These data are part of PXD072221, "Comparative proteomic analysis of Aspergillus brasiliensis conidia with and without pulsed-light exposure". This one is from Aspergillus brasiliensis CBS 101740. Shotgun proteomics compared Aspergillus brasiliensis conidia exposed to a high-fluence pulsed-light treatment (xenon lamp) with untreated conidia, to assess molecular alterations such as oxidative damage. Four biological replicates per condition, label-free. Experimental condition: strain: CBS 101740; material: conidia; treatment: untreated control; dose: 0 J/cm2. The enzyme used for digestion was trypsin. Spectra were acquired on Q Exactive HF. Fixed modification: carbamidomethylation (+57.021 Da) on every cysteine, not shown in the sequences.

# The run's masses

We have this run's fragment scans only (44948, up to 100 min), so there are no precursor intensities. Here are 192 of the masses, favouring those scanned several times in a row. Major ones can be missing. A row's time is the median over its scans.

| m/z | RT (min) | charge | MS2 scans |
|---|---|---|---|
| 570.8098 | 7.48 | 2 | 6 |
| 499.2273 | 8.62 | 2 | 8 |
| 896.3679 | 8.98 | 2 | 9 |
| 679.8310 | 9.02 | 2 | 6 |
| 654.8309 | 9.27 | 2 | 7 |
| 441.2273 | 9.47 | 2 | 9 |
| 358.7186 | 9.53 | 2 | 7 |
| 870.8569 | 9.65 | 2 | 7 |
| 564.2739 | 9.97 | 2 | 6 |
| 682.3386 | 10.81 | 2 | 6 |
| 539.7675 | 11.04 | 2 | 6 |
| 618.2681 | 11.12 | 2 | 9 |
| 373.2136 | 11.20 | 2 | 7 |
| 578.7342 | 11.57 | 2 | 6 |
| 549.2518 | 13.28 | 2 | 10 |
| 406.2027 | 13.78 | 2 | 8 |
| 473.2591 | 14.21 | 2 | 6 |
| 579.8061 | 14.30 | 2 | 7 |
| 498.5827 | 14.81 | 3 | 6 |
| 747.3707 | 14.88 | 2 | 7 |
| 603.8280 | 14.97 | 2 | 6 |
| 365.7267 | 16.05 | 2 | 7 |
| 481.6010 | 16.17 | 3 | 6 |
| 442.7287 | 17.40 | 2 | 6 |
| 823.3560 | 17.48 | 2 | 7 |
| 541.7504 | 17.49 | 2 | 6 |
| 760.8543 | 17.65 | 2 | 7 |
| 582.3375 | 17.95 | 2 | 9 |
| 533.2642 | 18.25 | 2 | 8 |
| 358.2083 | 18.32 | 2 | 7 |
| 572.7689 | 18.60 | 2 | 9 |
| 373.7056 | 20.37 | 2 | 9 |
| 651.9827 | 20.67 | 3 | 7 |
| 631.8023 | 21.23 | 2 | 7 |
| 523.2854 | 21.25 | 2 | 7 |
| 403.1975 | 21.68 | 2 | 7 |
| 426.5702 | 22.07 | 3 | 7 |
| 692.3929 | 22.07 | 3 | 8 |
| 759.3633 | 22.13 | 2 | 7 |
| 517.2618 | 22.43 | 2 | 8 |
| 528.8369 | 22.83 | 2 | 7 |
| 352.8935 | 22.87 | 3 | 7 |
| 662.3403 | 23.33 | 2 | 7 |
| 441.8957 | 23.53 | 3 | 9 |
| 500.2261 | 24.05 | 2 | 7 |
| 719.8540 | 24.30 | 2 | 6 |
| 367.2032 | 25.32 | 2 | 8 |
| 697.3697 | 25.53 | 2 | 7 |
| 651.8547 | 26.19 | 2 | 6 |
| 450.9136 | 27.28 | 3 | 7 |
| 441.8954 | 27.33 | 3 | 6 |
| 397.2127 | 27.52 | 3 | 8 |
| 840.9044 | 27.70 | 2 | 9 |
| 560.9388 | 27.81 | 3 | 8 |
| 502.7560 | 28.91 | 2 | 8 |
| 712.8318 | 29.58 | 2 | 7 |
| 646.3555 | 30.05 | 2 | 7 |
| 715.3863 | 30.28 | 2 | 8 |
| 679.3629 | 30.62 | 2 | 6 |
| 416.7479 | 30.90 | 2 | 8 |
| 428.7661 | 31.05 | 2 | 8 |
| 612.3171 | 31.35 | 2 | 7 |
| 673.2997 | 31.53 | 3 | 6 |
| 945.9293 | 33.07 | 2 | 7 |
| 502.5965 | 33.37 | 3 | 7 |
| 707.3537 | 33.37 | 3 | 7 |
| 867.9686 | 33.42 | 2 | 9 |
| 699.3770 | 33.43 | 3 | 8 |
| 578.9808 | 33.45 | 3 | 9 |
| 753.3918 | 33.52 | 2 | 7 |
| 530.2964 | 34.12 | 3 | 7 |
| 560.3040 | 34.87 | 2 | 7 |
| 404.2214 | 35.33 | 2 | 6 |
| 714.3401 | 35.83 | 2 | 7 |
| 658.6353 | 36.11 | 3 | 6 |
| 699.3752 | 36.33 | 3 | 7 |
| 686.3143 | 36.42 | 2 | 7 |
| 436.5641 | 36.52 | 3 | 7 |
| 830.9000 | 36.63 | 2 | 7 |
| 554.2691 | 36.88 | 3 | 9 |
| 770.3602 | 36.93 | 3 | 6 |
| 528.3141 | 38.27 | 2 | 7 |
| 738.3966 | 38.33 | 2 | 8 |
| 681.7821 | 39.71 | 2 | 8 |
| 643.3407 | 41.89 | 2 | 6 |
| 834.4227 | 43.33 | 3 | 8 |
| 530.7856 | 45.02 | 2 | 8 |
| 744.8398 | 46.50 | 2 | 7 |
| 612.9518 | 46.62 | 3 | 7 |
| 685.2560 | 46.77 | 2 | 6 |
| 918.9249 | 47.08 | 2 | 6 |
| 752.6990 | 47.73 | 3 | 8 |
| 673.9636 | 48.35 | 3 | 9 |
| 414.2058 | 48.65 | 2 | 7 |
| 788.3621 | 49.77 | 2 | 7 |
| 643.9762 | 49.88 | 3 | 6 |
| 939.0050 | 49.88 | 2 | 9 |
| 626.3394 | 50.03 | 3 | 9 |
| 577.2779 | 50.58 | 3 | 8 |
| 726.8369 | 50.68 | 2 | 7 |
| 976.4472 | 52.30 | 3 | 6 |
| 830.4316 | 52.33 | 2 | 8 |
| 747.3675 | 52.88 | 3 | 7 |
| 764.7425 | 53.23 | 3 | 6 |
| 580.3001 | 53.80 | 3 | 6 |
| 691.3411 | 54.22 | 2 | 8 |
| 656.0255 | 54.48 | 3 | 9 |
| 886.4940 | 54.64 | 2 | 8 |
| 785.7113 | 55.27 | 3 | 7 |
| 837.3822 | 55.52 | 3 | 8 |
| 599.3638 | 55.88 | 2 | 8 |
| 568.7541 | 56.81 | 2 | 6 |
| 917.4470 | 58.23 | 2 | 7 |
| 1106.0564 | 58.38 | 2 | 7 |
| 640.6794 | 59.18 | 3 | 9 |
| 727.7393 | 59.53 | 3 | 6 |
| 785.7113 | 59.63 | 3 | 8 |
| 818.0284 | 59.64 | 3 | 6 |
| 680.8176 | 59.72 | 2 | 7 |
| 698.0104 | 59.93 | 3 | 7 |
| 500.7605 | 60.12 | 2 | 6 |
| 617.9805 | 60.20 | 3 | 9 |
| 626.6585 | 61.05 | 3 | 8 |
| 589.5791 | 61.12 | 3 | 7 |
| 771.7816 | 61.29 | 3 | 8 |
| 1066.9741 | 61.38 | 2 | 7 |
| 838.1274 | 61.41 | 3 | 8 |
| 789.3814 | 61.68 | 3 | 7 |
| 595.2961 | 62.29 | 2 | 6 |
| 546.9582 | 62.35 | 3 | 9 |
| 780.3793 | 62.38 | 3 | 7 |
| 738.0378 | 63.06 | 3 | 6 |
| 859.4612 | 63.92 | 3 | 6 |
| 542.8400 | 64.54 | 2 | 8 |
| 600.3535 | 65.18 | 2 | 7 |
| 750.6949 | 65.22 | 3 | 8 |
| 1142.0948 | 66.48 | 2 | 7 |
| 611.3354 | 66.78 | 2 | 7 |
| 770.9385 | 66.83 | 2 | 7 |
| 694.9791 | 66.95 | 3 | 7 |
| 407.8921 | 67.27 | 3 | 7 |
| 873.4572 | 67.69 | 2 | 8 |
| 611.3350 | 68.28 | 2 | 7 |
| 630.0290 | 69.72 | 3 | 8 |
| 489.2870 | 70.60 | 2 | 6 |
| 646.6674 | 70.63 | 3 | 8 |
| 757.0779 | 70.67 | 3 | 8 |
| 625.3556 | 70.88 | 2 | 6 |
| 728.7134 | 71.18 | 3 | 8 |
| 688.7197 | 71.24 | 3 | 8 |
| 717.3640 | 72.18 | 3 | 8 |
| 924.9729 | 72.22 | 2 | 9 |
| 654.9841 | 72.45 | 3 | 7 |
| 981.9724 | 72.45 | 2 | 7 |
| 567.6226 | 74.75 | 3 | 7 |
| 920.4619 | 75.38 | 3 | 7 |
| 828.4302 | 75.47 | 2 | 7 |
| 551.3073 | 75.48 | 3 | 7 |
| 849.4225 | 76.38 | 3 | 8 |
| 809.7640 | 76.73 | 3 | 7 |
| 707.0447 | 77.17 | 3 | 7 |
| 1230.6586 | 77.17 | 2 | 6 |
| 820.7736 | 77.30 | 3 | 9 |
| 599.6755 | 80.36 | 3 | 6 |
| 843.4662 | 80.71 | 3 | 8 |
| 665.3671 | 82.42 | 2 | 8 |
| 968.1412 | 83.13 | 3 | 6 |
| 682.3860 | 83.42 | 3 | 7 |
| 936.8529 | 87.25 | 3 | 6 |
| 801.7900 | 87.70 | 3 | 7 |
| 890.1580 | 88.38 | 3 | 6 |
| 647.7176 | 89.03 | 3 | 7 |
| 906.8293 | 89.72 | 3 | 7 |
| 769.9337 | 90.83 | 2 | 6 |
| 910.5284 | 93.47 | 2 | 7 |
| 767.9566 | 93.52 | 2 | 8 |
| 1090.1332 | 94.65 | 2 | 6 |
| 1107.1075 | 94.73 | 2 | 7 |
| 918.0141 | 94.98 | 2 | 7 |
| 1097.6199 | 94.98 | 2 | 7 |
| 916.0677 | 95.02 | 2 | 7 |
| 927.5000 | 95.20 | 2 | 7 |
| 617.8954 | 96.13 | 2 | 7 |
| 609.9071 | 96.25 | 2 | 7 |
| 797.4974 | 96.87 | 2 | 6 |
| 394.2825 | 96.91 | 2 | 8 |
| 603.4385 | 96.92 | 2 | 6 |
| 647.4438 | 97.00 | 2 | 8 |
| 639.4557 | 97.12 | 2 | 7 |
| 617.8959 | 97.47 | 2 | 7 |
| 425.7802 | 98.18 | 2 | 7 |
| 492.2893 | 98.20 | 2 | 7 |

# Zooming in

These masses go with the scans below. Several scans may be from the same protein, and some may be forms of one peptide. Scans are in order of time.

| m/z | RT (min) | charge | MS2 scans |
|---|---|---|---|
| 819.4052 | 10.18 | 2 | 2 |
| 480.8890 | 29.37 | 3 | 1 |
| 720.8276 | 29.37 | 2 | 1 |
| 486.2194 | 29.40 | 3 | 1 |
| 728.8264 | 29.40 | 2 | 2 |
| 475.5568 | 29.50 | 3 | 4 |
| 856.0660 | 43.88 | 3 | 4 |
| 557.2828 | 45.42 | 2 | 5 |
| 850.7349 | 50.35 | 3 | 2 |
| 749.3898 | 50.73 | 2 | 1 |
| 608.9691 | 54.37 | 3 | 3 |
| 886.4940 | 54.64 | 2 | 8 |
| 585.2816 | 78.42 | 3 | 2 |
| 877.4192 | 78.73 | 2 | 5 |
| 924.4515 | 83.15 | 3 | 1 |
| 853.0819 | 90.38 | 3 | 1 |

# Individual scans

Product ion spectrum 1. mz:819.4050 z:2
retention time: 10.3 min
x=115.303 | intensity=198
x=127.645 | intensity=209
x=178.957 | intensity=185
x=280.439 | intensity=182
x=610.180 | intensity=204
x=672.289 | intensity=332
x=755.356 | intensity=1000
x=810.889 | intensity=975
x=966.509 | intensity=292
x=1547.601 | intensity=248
Rank 1: RAEAEDSYRHIYK (toss-up)
From: Nephrocystin 3-like N-terminal domain-containing protein (ASPBRDRAFT_162737, A0A1L9U5M6), if the peptide is right
Matched peaks:
ion	m/z
b6	672.29
precursor-17^2+	810.89
y7	966.51

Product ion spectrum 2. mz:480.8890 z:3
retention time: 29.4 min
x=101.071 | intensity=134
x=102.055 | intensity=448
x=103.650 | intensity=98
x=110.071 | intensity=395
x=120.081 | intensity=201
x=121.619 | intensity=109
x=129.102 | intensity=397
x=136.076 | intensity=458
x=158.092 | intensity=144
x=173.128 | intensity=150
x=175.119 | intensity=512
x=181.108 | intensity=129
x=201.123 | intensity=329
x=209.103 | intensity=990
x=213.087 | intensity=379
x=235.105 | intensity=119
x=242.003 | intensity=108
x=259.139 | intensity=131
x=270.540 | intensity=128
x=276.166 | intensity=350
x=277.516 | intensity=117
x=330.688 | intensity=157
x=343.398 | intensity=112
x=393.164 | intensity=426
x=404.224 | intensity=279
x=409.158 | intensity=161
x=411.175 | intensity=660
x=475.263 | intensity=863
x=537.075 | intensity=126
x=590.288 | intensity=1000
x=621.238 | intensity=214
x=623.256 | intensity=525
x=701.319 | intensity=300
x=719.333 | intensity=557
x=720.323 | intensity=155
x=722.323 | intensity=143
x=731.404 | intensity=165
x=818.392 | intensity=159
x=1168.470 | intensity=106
Rank 1: HAW[Oxidation]PDVEDAQTR (likely)
From: Nephrocystin 3-like N-terminal domain-containing protein (ASPBRDRAFT_162737, A0A1L9U5M6), if the peptide is right
Matched peaks:
ion	m/z
imm(Q)	101.07
imm(E)	102.06
imm(H)	110.07
y1-17	158.09
y1	175.12
a2	181.11
b2	209.10
internal PD	213.09
y2-17	259.14
y2	276.17
b3-18	393.16
y3	404.22
b3	411.18
y4	475.26
y5	590.29
b5	623.26
y6-18	701.32
y6	719.33
b6	722.32
y7	818.39

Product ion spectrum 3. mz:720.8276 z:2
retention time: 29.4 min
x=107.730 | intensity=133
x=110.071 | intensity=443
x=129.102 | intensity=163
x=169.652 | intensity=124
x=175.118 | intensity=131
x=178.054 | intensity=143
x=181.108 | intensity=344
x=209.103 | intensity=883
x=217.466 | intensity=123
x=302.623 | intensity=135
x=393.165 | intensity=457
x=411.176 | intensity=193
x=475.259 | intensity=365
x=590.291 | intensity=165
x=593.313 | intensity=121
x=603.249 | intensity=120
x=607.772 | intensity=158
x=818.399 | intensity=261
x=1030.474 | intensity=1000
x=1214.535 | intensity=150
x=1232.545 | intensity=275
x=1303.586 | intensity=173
Rank 1: HAW[Oxidation]PDVEDAQTR (very likely)
From: Nephrocystin 3-like N-terminal domain-containing protein (ASPBRDRAFT_162737, A0A1L9U5M6)
Matched peaks:
ion	m/z
imm(H)	110.07
y1	175.12
a2	181.11
b2	209.10
b3-18	393.17
b3	411.18
y4	475.26
y5	590.29
y10-18^2+	607.77
y7	818.40
y9	1030.47
y10-18	1214.54
y10	1232.55
y11	1303.59

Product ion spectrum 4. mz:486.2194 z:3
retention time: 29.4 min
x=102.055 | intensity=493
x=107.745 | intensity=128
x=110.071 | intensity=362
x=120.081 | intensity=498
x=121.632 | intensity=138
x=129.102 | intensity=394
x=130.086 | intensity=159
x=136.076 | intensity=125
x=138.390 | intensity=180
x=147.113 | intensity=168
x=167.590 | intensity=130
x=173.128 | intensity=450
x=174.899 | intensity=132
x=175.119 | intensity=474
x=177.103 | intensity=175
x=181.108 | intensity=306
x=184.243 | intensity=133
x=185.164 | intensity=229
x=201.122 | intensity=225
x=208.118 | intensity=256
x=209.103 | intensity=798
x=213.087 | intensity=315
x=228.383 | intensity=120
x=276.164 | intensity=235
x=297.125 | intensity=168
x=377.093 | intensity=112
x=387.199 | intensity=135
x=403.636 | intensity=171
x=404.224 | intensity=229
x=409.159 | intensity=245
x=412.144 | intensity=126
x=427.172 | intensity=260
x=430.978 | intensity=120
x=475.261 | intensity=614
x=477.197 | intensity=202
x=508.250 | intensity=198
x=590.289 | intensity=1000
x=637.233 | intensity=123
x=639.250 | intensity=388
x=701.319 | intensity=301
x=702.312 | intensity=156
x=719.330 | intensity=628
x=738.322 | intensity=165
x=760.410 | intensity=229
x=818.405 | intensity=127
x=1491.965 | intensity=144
Against scan 3, this peptide measures about 16.00 Da heavier. Shared peaks include that scan's b2, y1, y4, y5 and y7. Moved by the same mass: that scan's b3 to 427.17.
Rank 1: HAW[Dioxidation]PDVEDAQTR (very likely)
From: Nephrocystin 3-like N-terminal domain-containing protein (ASPBRDRAFT_162737, A0A1L9U5M6)
Matched peaks:
ion	m/z
imm(E)	102.06
imm(H)	110.07
y1	175.12
a2	181.11
b2	209.10
internal PD	213.09
y2	276.16
y3-17	387.20
y3	404.22
b3-18	409.16
b3	427.17
y4	475.26
y5	590.29
b5	639.25
y6-18	701.32
y6	719.33
b6	738.32
y7	818.41

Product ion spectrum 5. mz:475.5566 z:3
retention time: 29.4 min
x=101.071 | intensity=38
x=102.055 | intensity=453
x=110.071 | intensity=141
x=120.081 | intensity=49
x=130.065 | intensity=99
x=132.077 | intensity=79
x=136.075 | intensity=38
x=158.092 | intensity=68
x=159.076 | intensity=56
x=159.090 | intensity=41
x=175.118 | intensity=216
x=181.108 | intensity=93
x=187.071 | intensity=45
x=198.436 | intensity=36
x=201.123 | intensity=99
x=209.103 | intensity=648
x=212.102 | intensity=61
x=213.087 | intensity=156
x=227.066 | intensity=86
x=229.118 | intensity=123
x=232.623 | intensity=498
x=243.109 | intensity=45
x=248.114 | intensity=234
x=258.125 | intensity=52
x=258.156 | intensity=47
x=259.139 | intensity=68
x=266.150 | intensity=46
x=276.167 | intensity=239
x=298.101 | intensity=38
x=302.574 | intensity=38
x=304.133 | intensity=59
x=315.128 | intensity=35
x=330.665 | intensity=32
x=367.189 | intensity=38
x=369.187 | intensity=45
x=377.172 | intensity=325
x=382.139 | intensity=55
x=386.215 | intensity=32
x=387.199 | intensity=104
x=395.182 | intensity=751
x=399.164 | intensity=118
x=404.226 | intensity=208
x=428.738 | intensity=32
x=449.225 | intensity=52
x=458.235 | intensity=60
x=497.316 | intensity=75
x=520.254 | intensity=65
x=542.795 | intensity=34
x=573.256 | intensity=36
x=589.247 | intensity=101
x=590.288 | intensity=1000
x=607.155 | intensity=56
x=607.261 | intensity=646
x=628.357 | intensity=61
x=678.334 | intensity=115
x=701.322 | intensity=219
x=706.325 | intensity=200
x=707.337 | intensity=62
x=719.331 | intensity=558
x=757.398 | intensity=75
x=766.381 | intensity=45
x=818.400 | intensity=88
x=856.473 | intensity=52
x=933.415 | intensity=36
Relative to scan 3, the neutral mass is about 15.99 Da lighter. The peaks in common include scan 3's b2, y1, y5 and y7. Moved by the same mass: that scan's b3 to 395.18.
Rank 1: HAWPDVEDAQTR (near certain)
From: Nephrocystin 3-like N-terminal domain-containing protein (ASPBRDRAFT_162737, A0A1L9U5M6)
Matched peaks:
ion	m/z
imm(Q)	101.07
imm(E)	102.06
imm(H)	110.07
y1-17	158.09
internal DA-28	159.08
imm(W)	159.09
y1	175.12
a2	181.11
internal DA	187.07
internal VE-28	201.12
b2	209.10
internal PD	213.09
internal VE	229.12
internal AW	258.13
y2-18	258.16
y2-17	259.14
y2	276.17
b5^2+	304.13
internal DAQ	315.13
a3	367.19
b3-18	377.17
y3-18	386.22
y3-17	387.20
b3	395.18
internal WPD	399.16
y3	404.23
y4-17	458.24
y5-17	573.26
b5-18	589.25
y5	590.29
b5	607.26
a6	678.33
y6-18	701.32
b6	706.33
y6	719.33
y7	818.40
Probably mixed in: NQVEVVEMPKPR [z=3] - b2 243.11, y4 497.32, y5 628.36, y6 757.40, y7 856.47

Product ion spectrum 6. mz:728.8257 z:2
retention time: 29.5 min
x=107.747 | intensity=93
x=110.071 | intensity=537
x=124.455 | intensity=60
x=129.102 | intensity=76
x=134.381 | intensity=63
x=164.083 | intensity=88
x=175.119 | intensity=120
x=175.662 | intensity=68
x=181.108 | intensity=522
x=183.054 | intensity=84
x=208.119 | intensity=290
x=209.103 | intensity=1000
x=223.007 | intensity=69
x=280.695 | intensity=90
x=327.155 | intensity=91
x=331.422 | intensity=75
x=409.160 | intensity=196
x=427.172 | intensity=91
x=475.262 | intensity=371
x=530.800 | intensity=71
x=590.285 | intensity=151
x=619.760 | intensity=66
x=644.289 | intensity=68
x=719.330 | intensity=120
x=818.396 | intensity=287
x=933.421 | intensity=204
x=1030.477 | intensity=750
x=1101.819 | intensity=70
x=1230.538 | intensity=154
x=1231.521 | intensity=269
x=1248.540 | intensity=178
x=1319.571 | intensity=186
The same neutral mass as scan 4, at another charge and at about the same time. Recurring here: scan 4's b2, b3, y1, y4, y5, y6 and y7.
Rank 1: HAW[Dioxidation]PDVEDAQTR (very likely)
From: Nephrocystin 3-like N-terminal domain-containing protein (ASPBRDRAFT_162737, A0A1L9U5M6)
Matched peaks:
ion	m/z
imm(H)	110.07
y1	175.12
a2	181.11
b2	209.10
b3-18	409.16
b3	427.17
y4	475.26
y5	590.29
y6	719.33
y7	818.40
y8	933.42
y9	1030.48
y10-18	1230.54
y10-17	1231.52
y10	1248.54
y11	1319.57

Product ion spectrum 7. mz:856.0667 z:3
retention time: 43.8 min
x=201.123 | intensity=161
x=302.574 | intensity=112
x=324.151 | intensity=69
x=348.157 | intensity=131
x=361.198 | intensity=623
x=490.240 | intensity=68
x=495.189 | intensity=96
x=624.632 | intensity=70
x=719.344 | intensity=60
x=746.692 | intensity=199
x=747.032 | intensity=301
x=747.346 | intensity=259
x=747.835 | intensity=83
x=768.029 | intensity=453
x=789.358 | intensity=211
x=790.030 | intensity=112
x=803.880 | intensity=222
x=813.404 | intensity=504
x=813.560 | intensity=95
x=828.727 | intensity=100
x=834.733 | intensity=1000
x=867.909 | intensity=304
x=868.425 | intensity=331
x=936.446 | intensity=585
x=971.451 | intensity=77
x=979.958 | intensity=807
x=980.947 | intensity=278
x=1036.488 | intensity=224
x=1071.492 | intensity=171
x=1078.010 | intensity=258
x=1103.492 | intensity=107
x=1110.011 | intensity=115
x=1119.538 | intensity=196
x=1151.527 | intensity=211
Rank 1: SIM[Oxidation]M[Oxidation]LSHQLSTQCIREEEWR (near certain)
From: Nephrocystin 3-like N-terminal domain-containing protein (ASPBRDRAFT_162737, A0A1L9U5M6)
Matched peaks:
ion	m/z
b2	201.12
b3	348.16
y2	361.20
y3	490.24
b4	495.19
y11^2+	747.35
y18^3+	789.36
y12^2+	803.88
precursor-64^3+	834.73
y13^2+	867.91
y14^2+	936.45
y15-17^2+	971.45
y15^2+	979.96
y16^2+	1036.49
y17-64^2+	1078.01
b18^2+	1103.49
y17^2+	1110.01

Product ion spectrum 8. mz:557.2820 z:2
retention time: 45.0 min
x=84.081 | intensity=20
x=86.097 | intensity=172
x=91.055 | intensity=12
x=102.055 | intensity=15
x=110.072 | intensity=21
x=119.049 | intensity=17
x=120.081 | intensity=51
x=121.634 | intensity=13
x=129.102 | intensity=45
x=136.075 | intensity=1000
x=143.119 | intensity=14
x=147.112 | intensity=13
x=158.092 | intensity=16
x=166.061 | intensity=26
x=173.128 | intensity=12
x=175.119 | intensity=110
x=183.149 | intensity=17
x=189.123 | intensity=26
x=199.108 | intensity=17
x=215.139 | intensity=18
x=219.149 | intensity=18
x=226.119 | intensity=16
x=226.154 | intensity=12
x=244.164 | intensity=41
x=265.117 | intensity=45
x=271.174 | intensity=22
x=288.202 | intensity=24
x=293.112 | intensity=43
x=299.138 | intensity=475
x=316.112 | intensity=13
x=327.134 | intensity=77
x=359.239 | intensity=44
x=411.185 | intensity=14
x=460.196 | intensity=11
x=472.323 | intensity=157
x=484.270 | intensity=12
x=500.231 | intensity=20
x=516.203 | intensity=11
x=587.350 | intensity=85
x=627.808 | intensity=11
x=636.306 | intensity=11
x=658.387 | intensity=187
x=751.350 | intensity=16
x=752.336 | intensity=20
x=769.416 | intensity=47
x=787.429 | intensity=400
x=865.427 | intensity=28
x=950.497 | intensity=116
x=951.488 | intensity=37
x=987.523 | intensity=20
Rank 1: YYEADLALR (near certain)
From: Nephrocystin 3-like N-terminal domain-containing protein (ASPBRDRAFT_162737, A0A1L9U5M6)
Matched peaks:
ion	m/z
imm(L/I)	86.10
imm(E)	102.06
imm(Y)	136.08
y1-17	158.09
y1	175.12
internal YE-28	265.12
y2-17	271.17
y2	288.20
internal YE	293.11
a2	299.14
internal EAD	316.11
b2	327.13
y3	359.24
y4	472.32
y5	587.35
y6	658.39
y7-18	769.42
y7	787.43
y8	950.50

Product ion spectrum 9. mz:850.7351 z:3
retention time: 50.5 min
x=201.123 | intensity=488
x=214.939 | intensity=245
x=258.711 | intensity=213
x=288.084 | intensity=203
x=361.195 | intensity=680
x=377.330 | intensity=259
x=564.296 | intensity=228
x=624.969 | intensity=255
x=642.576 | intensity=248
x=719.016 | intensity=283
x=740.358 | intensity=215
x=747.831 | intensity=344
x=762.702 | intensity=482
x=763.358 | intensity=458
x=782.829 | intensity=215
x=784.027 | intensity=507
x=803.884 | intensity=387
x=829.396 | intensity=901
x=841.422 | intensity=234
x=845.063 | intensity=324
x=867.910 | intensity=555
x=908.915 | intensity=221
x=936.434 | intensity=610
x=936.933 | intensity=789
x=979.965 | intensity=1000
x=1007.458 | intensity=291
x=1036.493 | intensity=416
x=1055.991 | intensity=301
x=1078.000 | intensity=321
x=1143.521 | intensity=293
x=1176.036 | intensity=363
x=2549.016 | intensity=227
Relative to scan 7, the neutral mass is about 15.99 Da lighter. The peaks in common include scan 7's b2, y2, y12^2+, y13^2+, y14^2+, y15^2+ and y16^2+. Shifted by that mass, divided by the ion's charge: scan 7's y18^3+ to 784.03.
Rank 1: SIMM[Oxidation]LSHQLSTQCIREEEWR (toss-up) or SIM[Oxidation]MLSHQLSTQCIREEEWR (long shot)
From: Nephrocystin 3-like N-terminal domain-containing protein (ASPBRDRAFT_162737, A0A1L9U5M6)
Matched peaks under the best match:
ion	m/z
b2	201.12
y2	361.20
y18^3+	784.03
y12^2+	803.88
precursor-64^3+	829.40
precursor-17^3+	845.06
y13^2+	867.91
y14^2+	936.43
y14^2+ iso1	936.93
y15^2+	979.97
y16^2+	1036.49

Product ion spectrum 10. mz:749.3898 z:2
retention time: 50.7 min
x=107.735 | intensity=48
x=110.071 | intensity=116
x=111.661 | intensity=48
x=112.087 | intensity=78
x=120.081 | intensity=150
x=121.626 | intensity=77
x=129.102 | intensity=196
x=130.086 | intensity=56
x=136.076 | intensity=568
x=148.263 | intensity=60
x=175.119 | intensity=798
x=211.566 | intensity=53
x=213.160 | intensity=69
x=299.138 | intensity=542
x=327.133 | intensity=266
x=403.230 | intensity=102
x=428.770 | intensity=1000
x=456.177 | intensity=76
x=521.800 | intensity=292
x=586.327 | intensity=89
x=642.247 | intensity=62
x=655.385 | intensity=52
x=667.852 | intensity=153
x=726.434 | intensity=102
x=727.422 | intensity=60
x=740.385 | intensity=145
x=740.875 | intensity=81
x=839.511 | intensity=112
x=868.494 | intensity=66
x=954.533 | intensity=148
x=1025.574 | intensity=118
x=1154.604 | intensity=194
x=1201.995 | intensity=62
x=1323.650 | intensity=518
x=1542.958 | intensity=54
Rank 1: YYEADLALRLDR (near certain)
From: Nephrocystin 3-like N-terminal domain-containing protein (ASPBRDRAFT_162737, A0A1L9U5M6)
Matched peaks:
ion	m/z
imm(R-17)	112.09
imm(Y)	136.08
y1	175.12
a2	299.14
b2	327.13
y3	403.23
y7^2+	428.77
b3	456.18
y9^2+	521.80
y10^2+	586.33
b5	642.25
y5-17	655.39
y11^2+	667.85
y6-17	726.43
precursor-18^2+	740.39
precursor-17^2+	740.88
y7-17	839.51
y8-17	954.53
y9-17	1025.57
y10-17	1154.60
b11	1323.65

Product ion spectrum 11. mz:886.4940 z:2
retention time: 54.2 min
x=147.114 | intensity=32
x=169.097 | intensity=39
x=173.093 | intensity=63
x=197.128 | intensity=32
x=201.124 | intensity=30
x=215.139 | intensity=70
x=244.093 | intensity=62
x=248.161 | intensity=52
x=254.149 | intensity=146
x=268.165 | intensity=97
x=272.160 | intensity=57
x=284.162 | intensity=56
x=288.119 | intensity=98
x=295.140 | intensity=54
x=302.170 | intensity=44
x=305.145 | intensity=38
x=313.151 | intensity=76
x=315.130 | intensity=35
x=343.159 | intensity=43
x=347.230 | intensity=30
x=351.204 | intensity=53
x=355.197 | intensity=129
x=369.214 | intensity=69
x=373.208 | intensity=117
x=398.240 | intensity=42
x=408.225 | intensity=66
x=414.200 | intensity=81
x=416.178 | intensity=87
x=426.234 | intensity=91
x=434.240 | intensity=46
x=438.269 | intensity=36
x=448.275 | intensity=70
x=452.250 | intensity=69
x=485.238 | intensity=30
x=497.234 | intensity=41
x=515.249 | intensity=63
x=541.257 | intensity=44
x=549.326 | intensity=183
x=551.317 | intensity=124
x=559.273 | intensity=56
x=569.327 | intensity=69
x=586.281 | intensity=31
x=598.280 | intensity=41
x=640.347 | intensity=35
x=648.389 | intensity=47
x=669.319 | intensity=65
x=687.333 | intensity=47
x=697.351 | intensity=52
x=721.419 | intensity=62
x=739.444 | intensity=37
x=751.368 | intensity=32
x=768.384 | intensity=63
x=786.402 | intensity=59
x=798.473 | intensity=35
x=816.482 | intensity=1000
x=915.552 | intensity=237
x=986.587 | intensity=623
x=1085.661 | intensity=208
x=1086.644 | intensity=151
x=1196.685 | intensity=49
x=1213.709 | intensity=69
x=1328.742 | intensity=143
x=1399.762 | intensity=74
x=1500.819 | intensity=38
Rank 1: ASITADQVAVPAVTTVTK (near certain)
From: Nephrocystin 3-like N-terminal domain-containing protein (ASPBRDRAFT_162737, A0A1L9U5M6)
Matched peaks:
ion	m/z
y1	147.11
internal PA	169.10
internal TA	173.09
internal VP	197.13
internal SI	201.12
internal IT	215.14
internal DQ	244.09
y2	248.16
b3-18	254.15
internal AVP	268.17
b3	272.16
internal SIT-18	284.16
internal TAD	288.12
internal SIT	302.17
internal ADQ	315.13
internal DQV	343.16
y3	347.23
b4-18	355.20
internal PAVT	369.21
b4	373.21
internal QVAV	398.24
internal ADQV	414.20
internal TADQ	416.18
b5-18	426.23
y4	448.28
b6-18	541.26
y5	549.33
b6	559.27
internal PAVTTV	569.33
y6	648.39
b7-18	669.32
b7	687.33
b8-18	768.38
b8	786.40
y8-18	798.47
y8	816.48
y9	915.55
y10	986.59
y11	1085.66
y12-17	1196.69
y12	1213.71
y13	1328.74
y14	1399.76
y15	1500.82

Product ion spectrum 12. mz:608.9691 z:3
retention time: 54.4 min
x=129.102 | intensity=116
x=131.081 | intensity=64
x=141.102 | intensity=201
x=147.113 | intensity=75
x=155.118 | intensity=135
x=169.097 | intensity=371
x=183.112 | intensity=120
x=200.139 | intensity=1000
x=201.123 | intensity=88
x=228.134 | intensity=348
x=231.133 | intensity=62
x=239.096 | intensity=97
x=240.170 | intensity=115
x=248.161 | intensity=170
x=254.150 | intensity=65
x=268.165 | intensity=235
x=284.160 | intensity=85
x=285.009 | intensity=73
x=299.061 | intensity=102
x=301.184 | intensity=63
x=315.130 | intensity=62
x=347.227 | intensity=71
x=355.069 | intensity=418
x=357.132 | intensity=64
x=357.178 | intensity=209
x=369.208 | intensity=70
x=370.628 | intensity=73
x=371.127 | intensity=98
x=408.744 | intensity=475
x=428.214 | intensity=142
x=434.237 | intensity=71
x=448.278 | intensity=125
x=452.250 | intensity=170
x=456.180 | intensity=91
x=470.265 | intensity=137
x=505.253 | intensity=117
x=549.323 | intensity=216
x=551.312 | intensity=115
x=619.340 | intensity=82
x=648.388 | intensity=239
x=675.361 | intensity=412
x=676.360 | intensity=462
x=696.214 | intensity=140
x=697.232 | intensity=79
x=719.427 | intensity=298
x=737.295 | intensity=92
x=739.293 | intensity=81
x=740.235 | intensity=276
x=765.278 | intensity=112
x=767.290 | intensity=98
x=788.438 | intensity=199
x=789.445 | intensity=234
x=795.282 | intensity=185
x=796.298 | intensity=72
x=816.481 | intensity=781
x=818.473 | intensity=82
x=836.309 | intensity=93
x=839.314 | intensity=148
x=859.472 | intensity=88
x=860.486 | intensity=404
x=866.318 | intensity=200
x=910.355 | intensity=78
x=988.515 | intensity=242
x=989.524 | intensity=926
Compared with scan 11, this peptide measures about 52.91 Da heavier. Shared peaks include that scan's y1, y2, y3, y4, y5, y6 and y8. Moved by the same mass: that scan's b7 to 740.24, b8 to 839.31.
Rank 1: ASITADQVAVPAVTTVTK with an iron(III) ion in place of three protons (+52.911 Da) (unlocalised) (very likely)
From: Nephrocystin 3-like N-terminal domain-containing protein (ASPBRDRAFT_162737, A0A1L9U5M6)
Matched peaks:
ion	m/z
y1-18	129.10
a2	131.08
y1	147.11
y2-17	231.13
y2	248.16
b3-18	254.15
internal AVP	268.17
y3	347.23
y8^2+	408.74
y4	448.28
y5	549.32
y6	648.39
y7	719.43
b7	740.24
y8	816.48
b8	839.31
b9	910.36

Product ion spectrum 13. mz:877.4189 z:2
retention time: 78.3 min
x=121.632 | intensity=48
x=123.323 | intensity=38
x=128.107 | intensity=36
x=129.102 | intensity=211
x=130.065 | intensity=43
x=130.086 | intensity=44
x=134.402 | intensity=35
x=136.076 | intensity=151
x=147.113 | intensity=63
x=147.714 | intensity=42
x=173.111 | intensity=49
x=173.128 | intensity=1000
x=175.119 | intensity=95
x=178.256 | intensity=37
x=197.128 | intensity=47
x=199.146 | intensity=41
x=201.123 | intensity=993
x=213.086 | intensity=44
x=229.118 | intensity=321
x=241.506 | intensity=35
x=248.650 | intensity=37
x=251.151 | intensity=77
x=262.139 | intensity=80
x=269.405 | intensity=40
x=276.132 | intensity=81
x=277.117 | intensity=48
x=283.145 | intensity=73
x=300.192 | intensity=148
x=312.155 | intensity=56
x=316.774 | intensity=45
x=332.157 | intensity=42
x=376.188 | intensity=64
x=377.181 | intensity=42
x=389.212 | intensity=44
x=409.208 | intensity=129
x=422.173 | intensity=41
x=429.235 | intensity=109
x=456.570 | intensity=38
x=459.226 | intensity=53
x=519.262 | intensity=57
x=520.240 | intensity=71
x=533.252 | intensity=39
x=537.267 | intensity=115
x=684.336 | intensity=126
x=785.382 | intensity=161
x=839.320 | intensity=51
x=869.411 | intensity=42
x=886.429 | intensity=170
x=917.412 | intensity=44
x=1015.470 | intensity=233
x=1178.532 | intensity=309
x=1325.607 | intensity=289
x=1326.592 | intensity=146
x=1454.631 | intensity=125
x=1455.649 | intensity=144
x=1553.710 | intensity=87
Rank 1: TVVEFYETTFQFDK (near certain)
From: Nephrocystin 3-like N-terminal domain-containing protein (ASPBRDRAFT_162737, A0A1L9U5M6)
Matched peaks:
ion	m/z
y1-18	129.10
y1-17	130.09
imm(Y)	136.08
y1	147.11
a2	173.13
internal VV	199.15
b2	201.12
internal VE	229.12
y2	262.14
internal FQ	276.13
internal EF	277.12
b3	300.19
internal VEF	376.19
internal TFQ	377.18
y3	409.21
b4	429.24
y4-18	519.26
y4-17	520.24
y4	537.27
y5	684.34
y6	785.38
y7-17	869.41
y7	886.43
y8	1015.47
y9	1178.53
y10	1325.61
y11	1454.63
y12	1553.71

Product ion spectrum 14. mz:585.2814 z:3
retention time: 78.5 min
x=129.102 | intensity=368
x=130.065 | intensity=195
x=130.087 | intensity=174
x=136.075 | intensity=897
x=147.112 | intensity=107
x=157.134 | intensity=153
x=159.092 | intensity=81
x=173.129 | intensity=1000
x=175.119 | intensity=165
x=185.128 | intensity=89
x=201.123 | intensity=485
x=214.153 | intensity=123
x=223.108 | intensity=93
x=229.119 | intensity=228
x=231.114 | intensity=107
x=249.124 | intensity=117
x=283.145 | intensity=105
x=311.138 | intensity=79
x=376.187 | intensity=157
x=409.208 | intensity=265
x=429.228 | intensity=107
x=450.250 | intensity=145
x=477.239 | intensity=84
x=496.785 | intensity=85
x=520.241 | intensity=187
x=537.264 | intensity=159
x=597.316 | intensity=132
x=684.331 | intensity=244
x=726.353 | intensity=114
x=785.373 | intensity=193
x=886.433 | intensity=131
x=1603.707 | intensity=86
Same neutral mass as scan 13, at another charge and at about the same time. Recurring here: that scan's b2, b4, y1, y3, y4, y5, y6 and y7.
Rank 1: TVVEFYETTFQFDK (near certain)
From: Nephrocystin 3-like N-terminal domain-containing protein (ASPBRDRAFT_162737, A0A1L9U5M6)
Matched peaks:
ion	m/z
y1-18	129.10
y1-17	130.09
imm(Y)	136.08
y1	147.11
a2	173.13
b2	201.12
internal VE	229.12
internal TF-18	231.11
internal TF	249.12
internal FY-28	283.15
internal FY	311.14
internal VEF	376.19
y3	409.21
b4	429.23
y4-17	520.24
y4	537.26
y5	684.33
y6	785.37
y7	886.43

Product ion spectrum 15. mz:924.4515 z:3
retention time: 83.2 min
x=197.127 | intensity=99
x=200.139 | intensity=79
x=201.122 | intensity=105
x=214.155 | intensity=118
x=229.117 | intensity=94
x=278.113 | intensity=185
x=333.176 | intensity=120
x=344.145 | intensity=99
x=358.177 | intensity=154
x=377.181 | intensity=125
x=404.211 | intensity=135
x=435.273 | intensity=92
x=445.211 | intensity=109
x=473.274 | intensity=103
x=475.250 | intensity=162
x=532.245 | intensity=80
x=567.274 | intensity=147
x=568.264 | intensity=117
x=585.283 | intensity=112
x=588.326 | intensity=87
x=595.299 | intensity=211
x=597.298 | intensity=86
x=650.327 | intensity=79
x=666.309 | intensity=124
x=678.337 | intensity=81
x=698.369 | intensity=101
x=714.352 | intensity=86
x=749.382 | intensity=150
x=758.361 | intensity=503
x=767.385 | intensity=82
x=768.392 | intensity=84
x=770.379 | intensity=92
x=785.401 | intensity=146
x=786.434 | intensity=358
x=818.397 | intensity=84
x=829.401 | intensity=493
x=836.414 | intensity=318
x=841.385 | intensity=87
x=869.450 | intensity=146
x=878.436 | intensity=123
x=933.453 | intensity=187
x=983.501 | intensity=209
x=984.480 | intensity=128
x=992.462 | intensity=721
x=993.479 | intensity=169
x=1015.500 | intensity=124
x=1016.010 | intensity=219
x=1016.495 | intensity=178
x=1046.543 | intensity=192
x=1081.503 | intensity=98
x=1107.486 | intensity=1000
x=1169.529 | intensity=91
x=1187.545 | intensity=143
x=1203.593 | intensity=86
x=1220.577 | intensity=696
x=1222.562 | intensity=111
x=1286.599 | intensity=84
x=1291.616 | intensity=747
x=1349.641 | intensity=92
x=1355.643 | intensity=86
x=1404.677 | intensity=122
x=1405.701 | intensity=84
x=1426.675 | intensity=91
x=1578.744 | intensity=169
Rank 1: AKFSSDLSPLM[Oxidation]SSLALDYAYCIFR (near certain)
From: Nephrocystin 3-like N-terminal domain-containing protein (ASPBRDRAFT_162737, A0A1L9U5M6)
Matched peaks:
ion	m/z
b2	200.14
internal LS	201.12
internal DL	229.12
internal PLM[Oxidation]	358.18
y3	435.27
internal SPLM[Oxidation]	445.21
internal PLM[Oxidation]SS	532.25
y4	595.30
b11^2+	597.30
b7	749.38
y5	758.36
b15-18^2+	767.39
b8-18	818.40
y6	829.40
b8	836.41
b9	933.45
y7	992.46
b10	1046.54
y8	1107.49
y9	1220.58
y22^2+	1286.60
y10	1291.62
b13-18	1349.64
y11	1404.68
y13	1578.74

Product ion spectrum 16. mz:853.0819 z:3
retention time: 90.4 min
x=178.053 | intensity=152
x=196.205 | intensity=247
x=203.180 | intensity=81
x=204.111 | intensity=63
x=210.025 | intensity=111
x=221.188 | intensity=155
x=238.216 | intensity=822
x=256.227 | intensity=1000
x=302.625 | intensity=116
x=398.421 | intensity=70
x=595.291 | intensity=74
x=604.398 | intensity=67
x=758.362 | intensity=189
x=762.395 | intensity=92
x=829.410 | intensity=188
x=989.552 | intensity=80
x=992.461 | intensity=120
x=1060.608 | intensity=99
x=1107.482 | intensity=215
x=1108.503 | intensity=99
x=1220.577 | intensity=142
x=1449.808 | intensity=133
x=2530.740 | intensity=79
Rank 1: FSSDLSPLMSSLALDYAYCIFR with an M+1 precursor (very likely)
From: Nephrocystin 3-like N-terminal domain-containing protein (ASPBRDRAFT_162737, A0A1L9U5M6)
Matched peaks:
ion	m/z
y4	595.29
y5	758.36
y6	829.41
y7	992.46
y8	1107.48
y9	1220.58

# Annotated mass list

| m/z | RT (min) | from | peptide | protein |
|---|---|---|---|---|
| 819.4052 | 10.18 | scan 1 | RAEAEDSYRHIYK (uncertain) | Nephrocystin 3-like N-terminal domain-containing protein (A0A1L9U5M6), if the peptide is right |
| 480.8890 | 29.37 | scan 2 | HAW[Oxidation]PDVEDAQTR (uncertain) | Nephrocystin 3-like N-terminal domain-containing protein (A0A1L9U5M6), if the peptide is right |
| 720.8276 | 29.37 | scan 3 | HAW[Oxidation]PDVEDAQTR | Nephrocystin 3-like N-terminal domain-containing protein (A0A1L9U5M6) |
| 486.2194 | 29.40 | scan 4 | HAW[Dioxidation]PDVEDAQTR | Nephrocystin 3-like N-terminal domain-containing protein (A0A1L9U5M6) |
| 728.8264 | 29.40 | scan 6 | HAW[Dioxidation]PDVEDAQTR | Nephrocystin 3-like N-terminal domain-containing protein (A0A1L9U5M6) |
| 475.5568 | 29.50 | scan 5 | HAWPDVEDAQTR | Nephrocystin 3-like N-terminal domain-containing protein (A0A1L9U5M6) |
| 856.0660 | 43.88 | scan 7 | SIM[Oxidation]M[Oxidation]LSHQLSTQCIREEEWR | Nephrocystin 3-like N-terminal domain-containing protein (A0A1L9U5M6) |
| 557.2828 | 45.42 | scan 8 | YYEADLALR | Nephrocystin 3-like N-terminal domain-containing protein (A0A1L9U5M6) |
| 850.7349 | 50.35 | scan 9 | SIMM[Oxidation]LSHQLSTQCIREEEWR (site uncertain) | Nephrocystin 3-like N-terminal domain-containing protein (A0A1L9U5M6) |
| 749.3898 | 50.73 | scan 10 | YYEADLALRLDR | Nephrocystin 3-like N-terminal domain-containing protein (A0A1L9U5M6) |
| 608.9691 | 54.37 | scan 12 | ASITADQVAVPAVTTVTK with an iron(III) ion in place of three protons (+52.911 Da); the site is not settled | Nephrocystin 3-like N-terminal domain-containing protein (A0A1L9U5M6) |
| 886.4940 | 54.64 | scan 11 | ASITADQVAVPAVTTVTK | Nephrocystin 3-like N-terminal domain-containing protein (A0A1L9U5M6) |
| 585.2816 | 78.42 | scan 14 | TVVEFYETTFQFDK | Nephrocystin 3-like N-terminal domain-containing protein (A0A1L9U5M6) |
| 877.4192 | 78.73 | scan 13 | TVVEFYETTFQFDK | Nephrocystin 3-like N-terminal domain-containing protein (A0A1L9U5M6) |
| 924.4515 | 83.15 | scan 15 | AKFSSDLSPLM[Oxidation]SSLALDYAYCIFR | Nephrocystin 3-like N-terminal domain-containing protein (A0A1L9U5M6) |
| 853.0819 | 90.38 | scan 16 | FSSDLSPLMSSLALDYAYCIFR with an M+1 precursor | Nephrocystin 3-like N-terminal domain-containing protein (A0A1L9U5M6) |

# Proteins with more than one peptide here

- Scans 3, 4, 5, 6, 7, 8, 9, 10, 11, 12, 13, 14, 15 and 16: 8 peptides of Nephrocystin 3-like N-terminal domain-containing protein (ASPBRDRAFT_162737, A0A1L9U5M6). These scans cover residues 1101-1120, 1132-1167, 1184-1215 and 1243-1254 of its 2001 residues. Scans 1 and 2 may belong here too.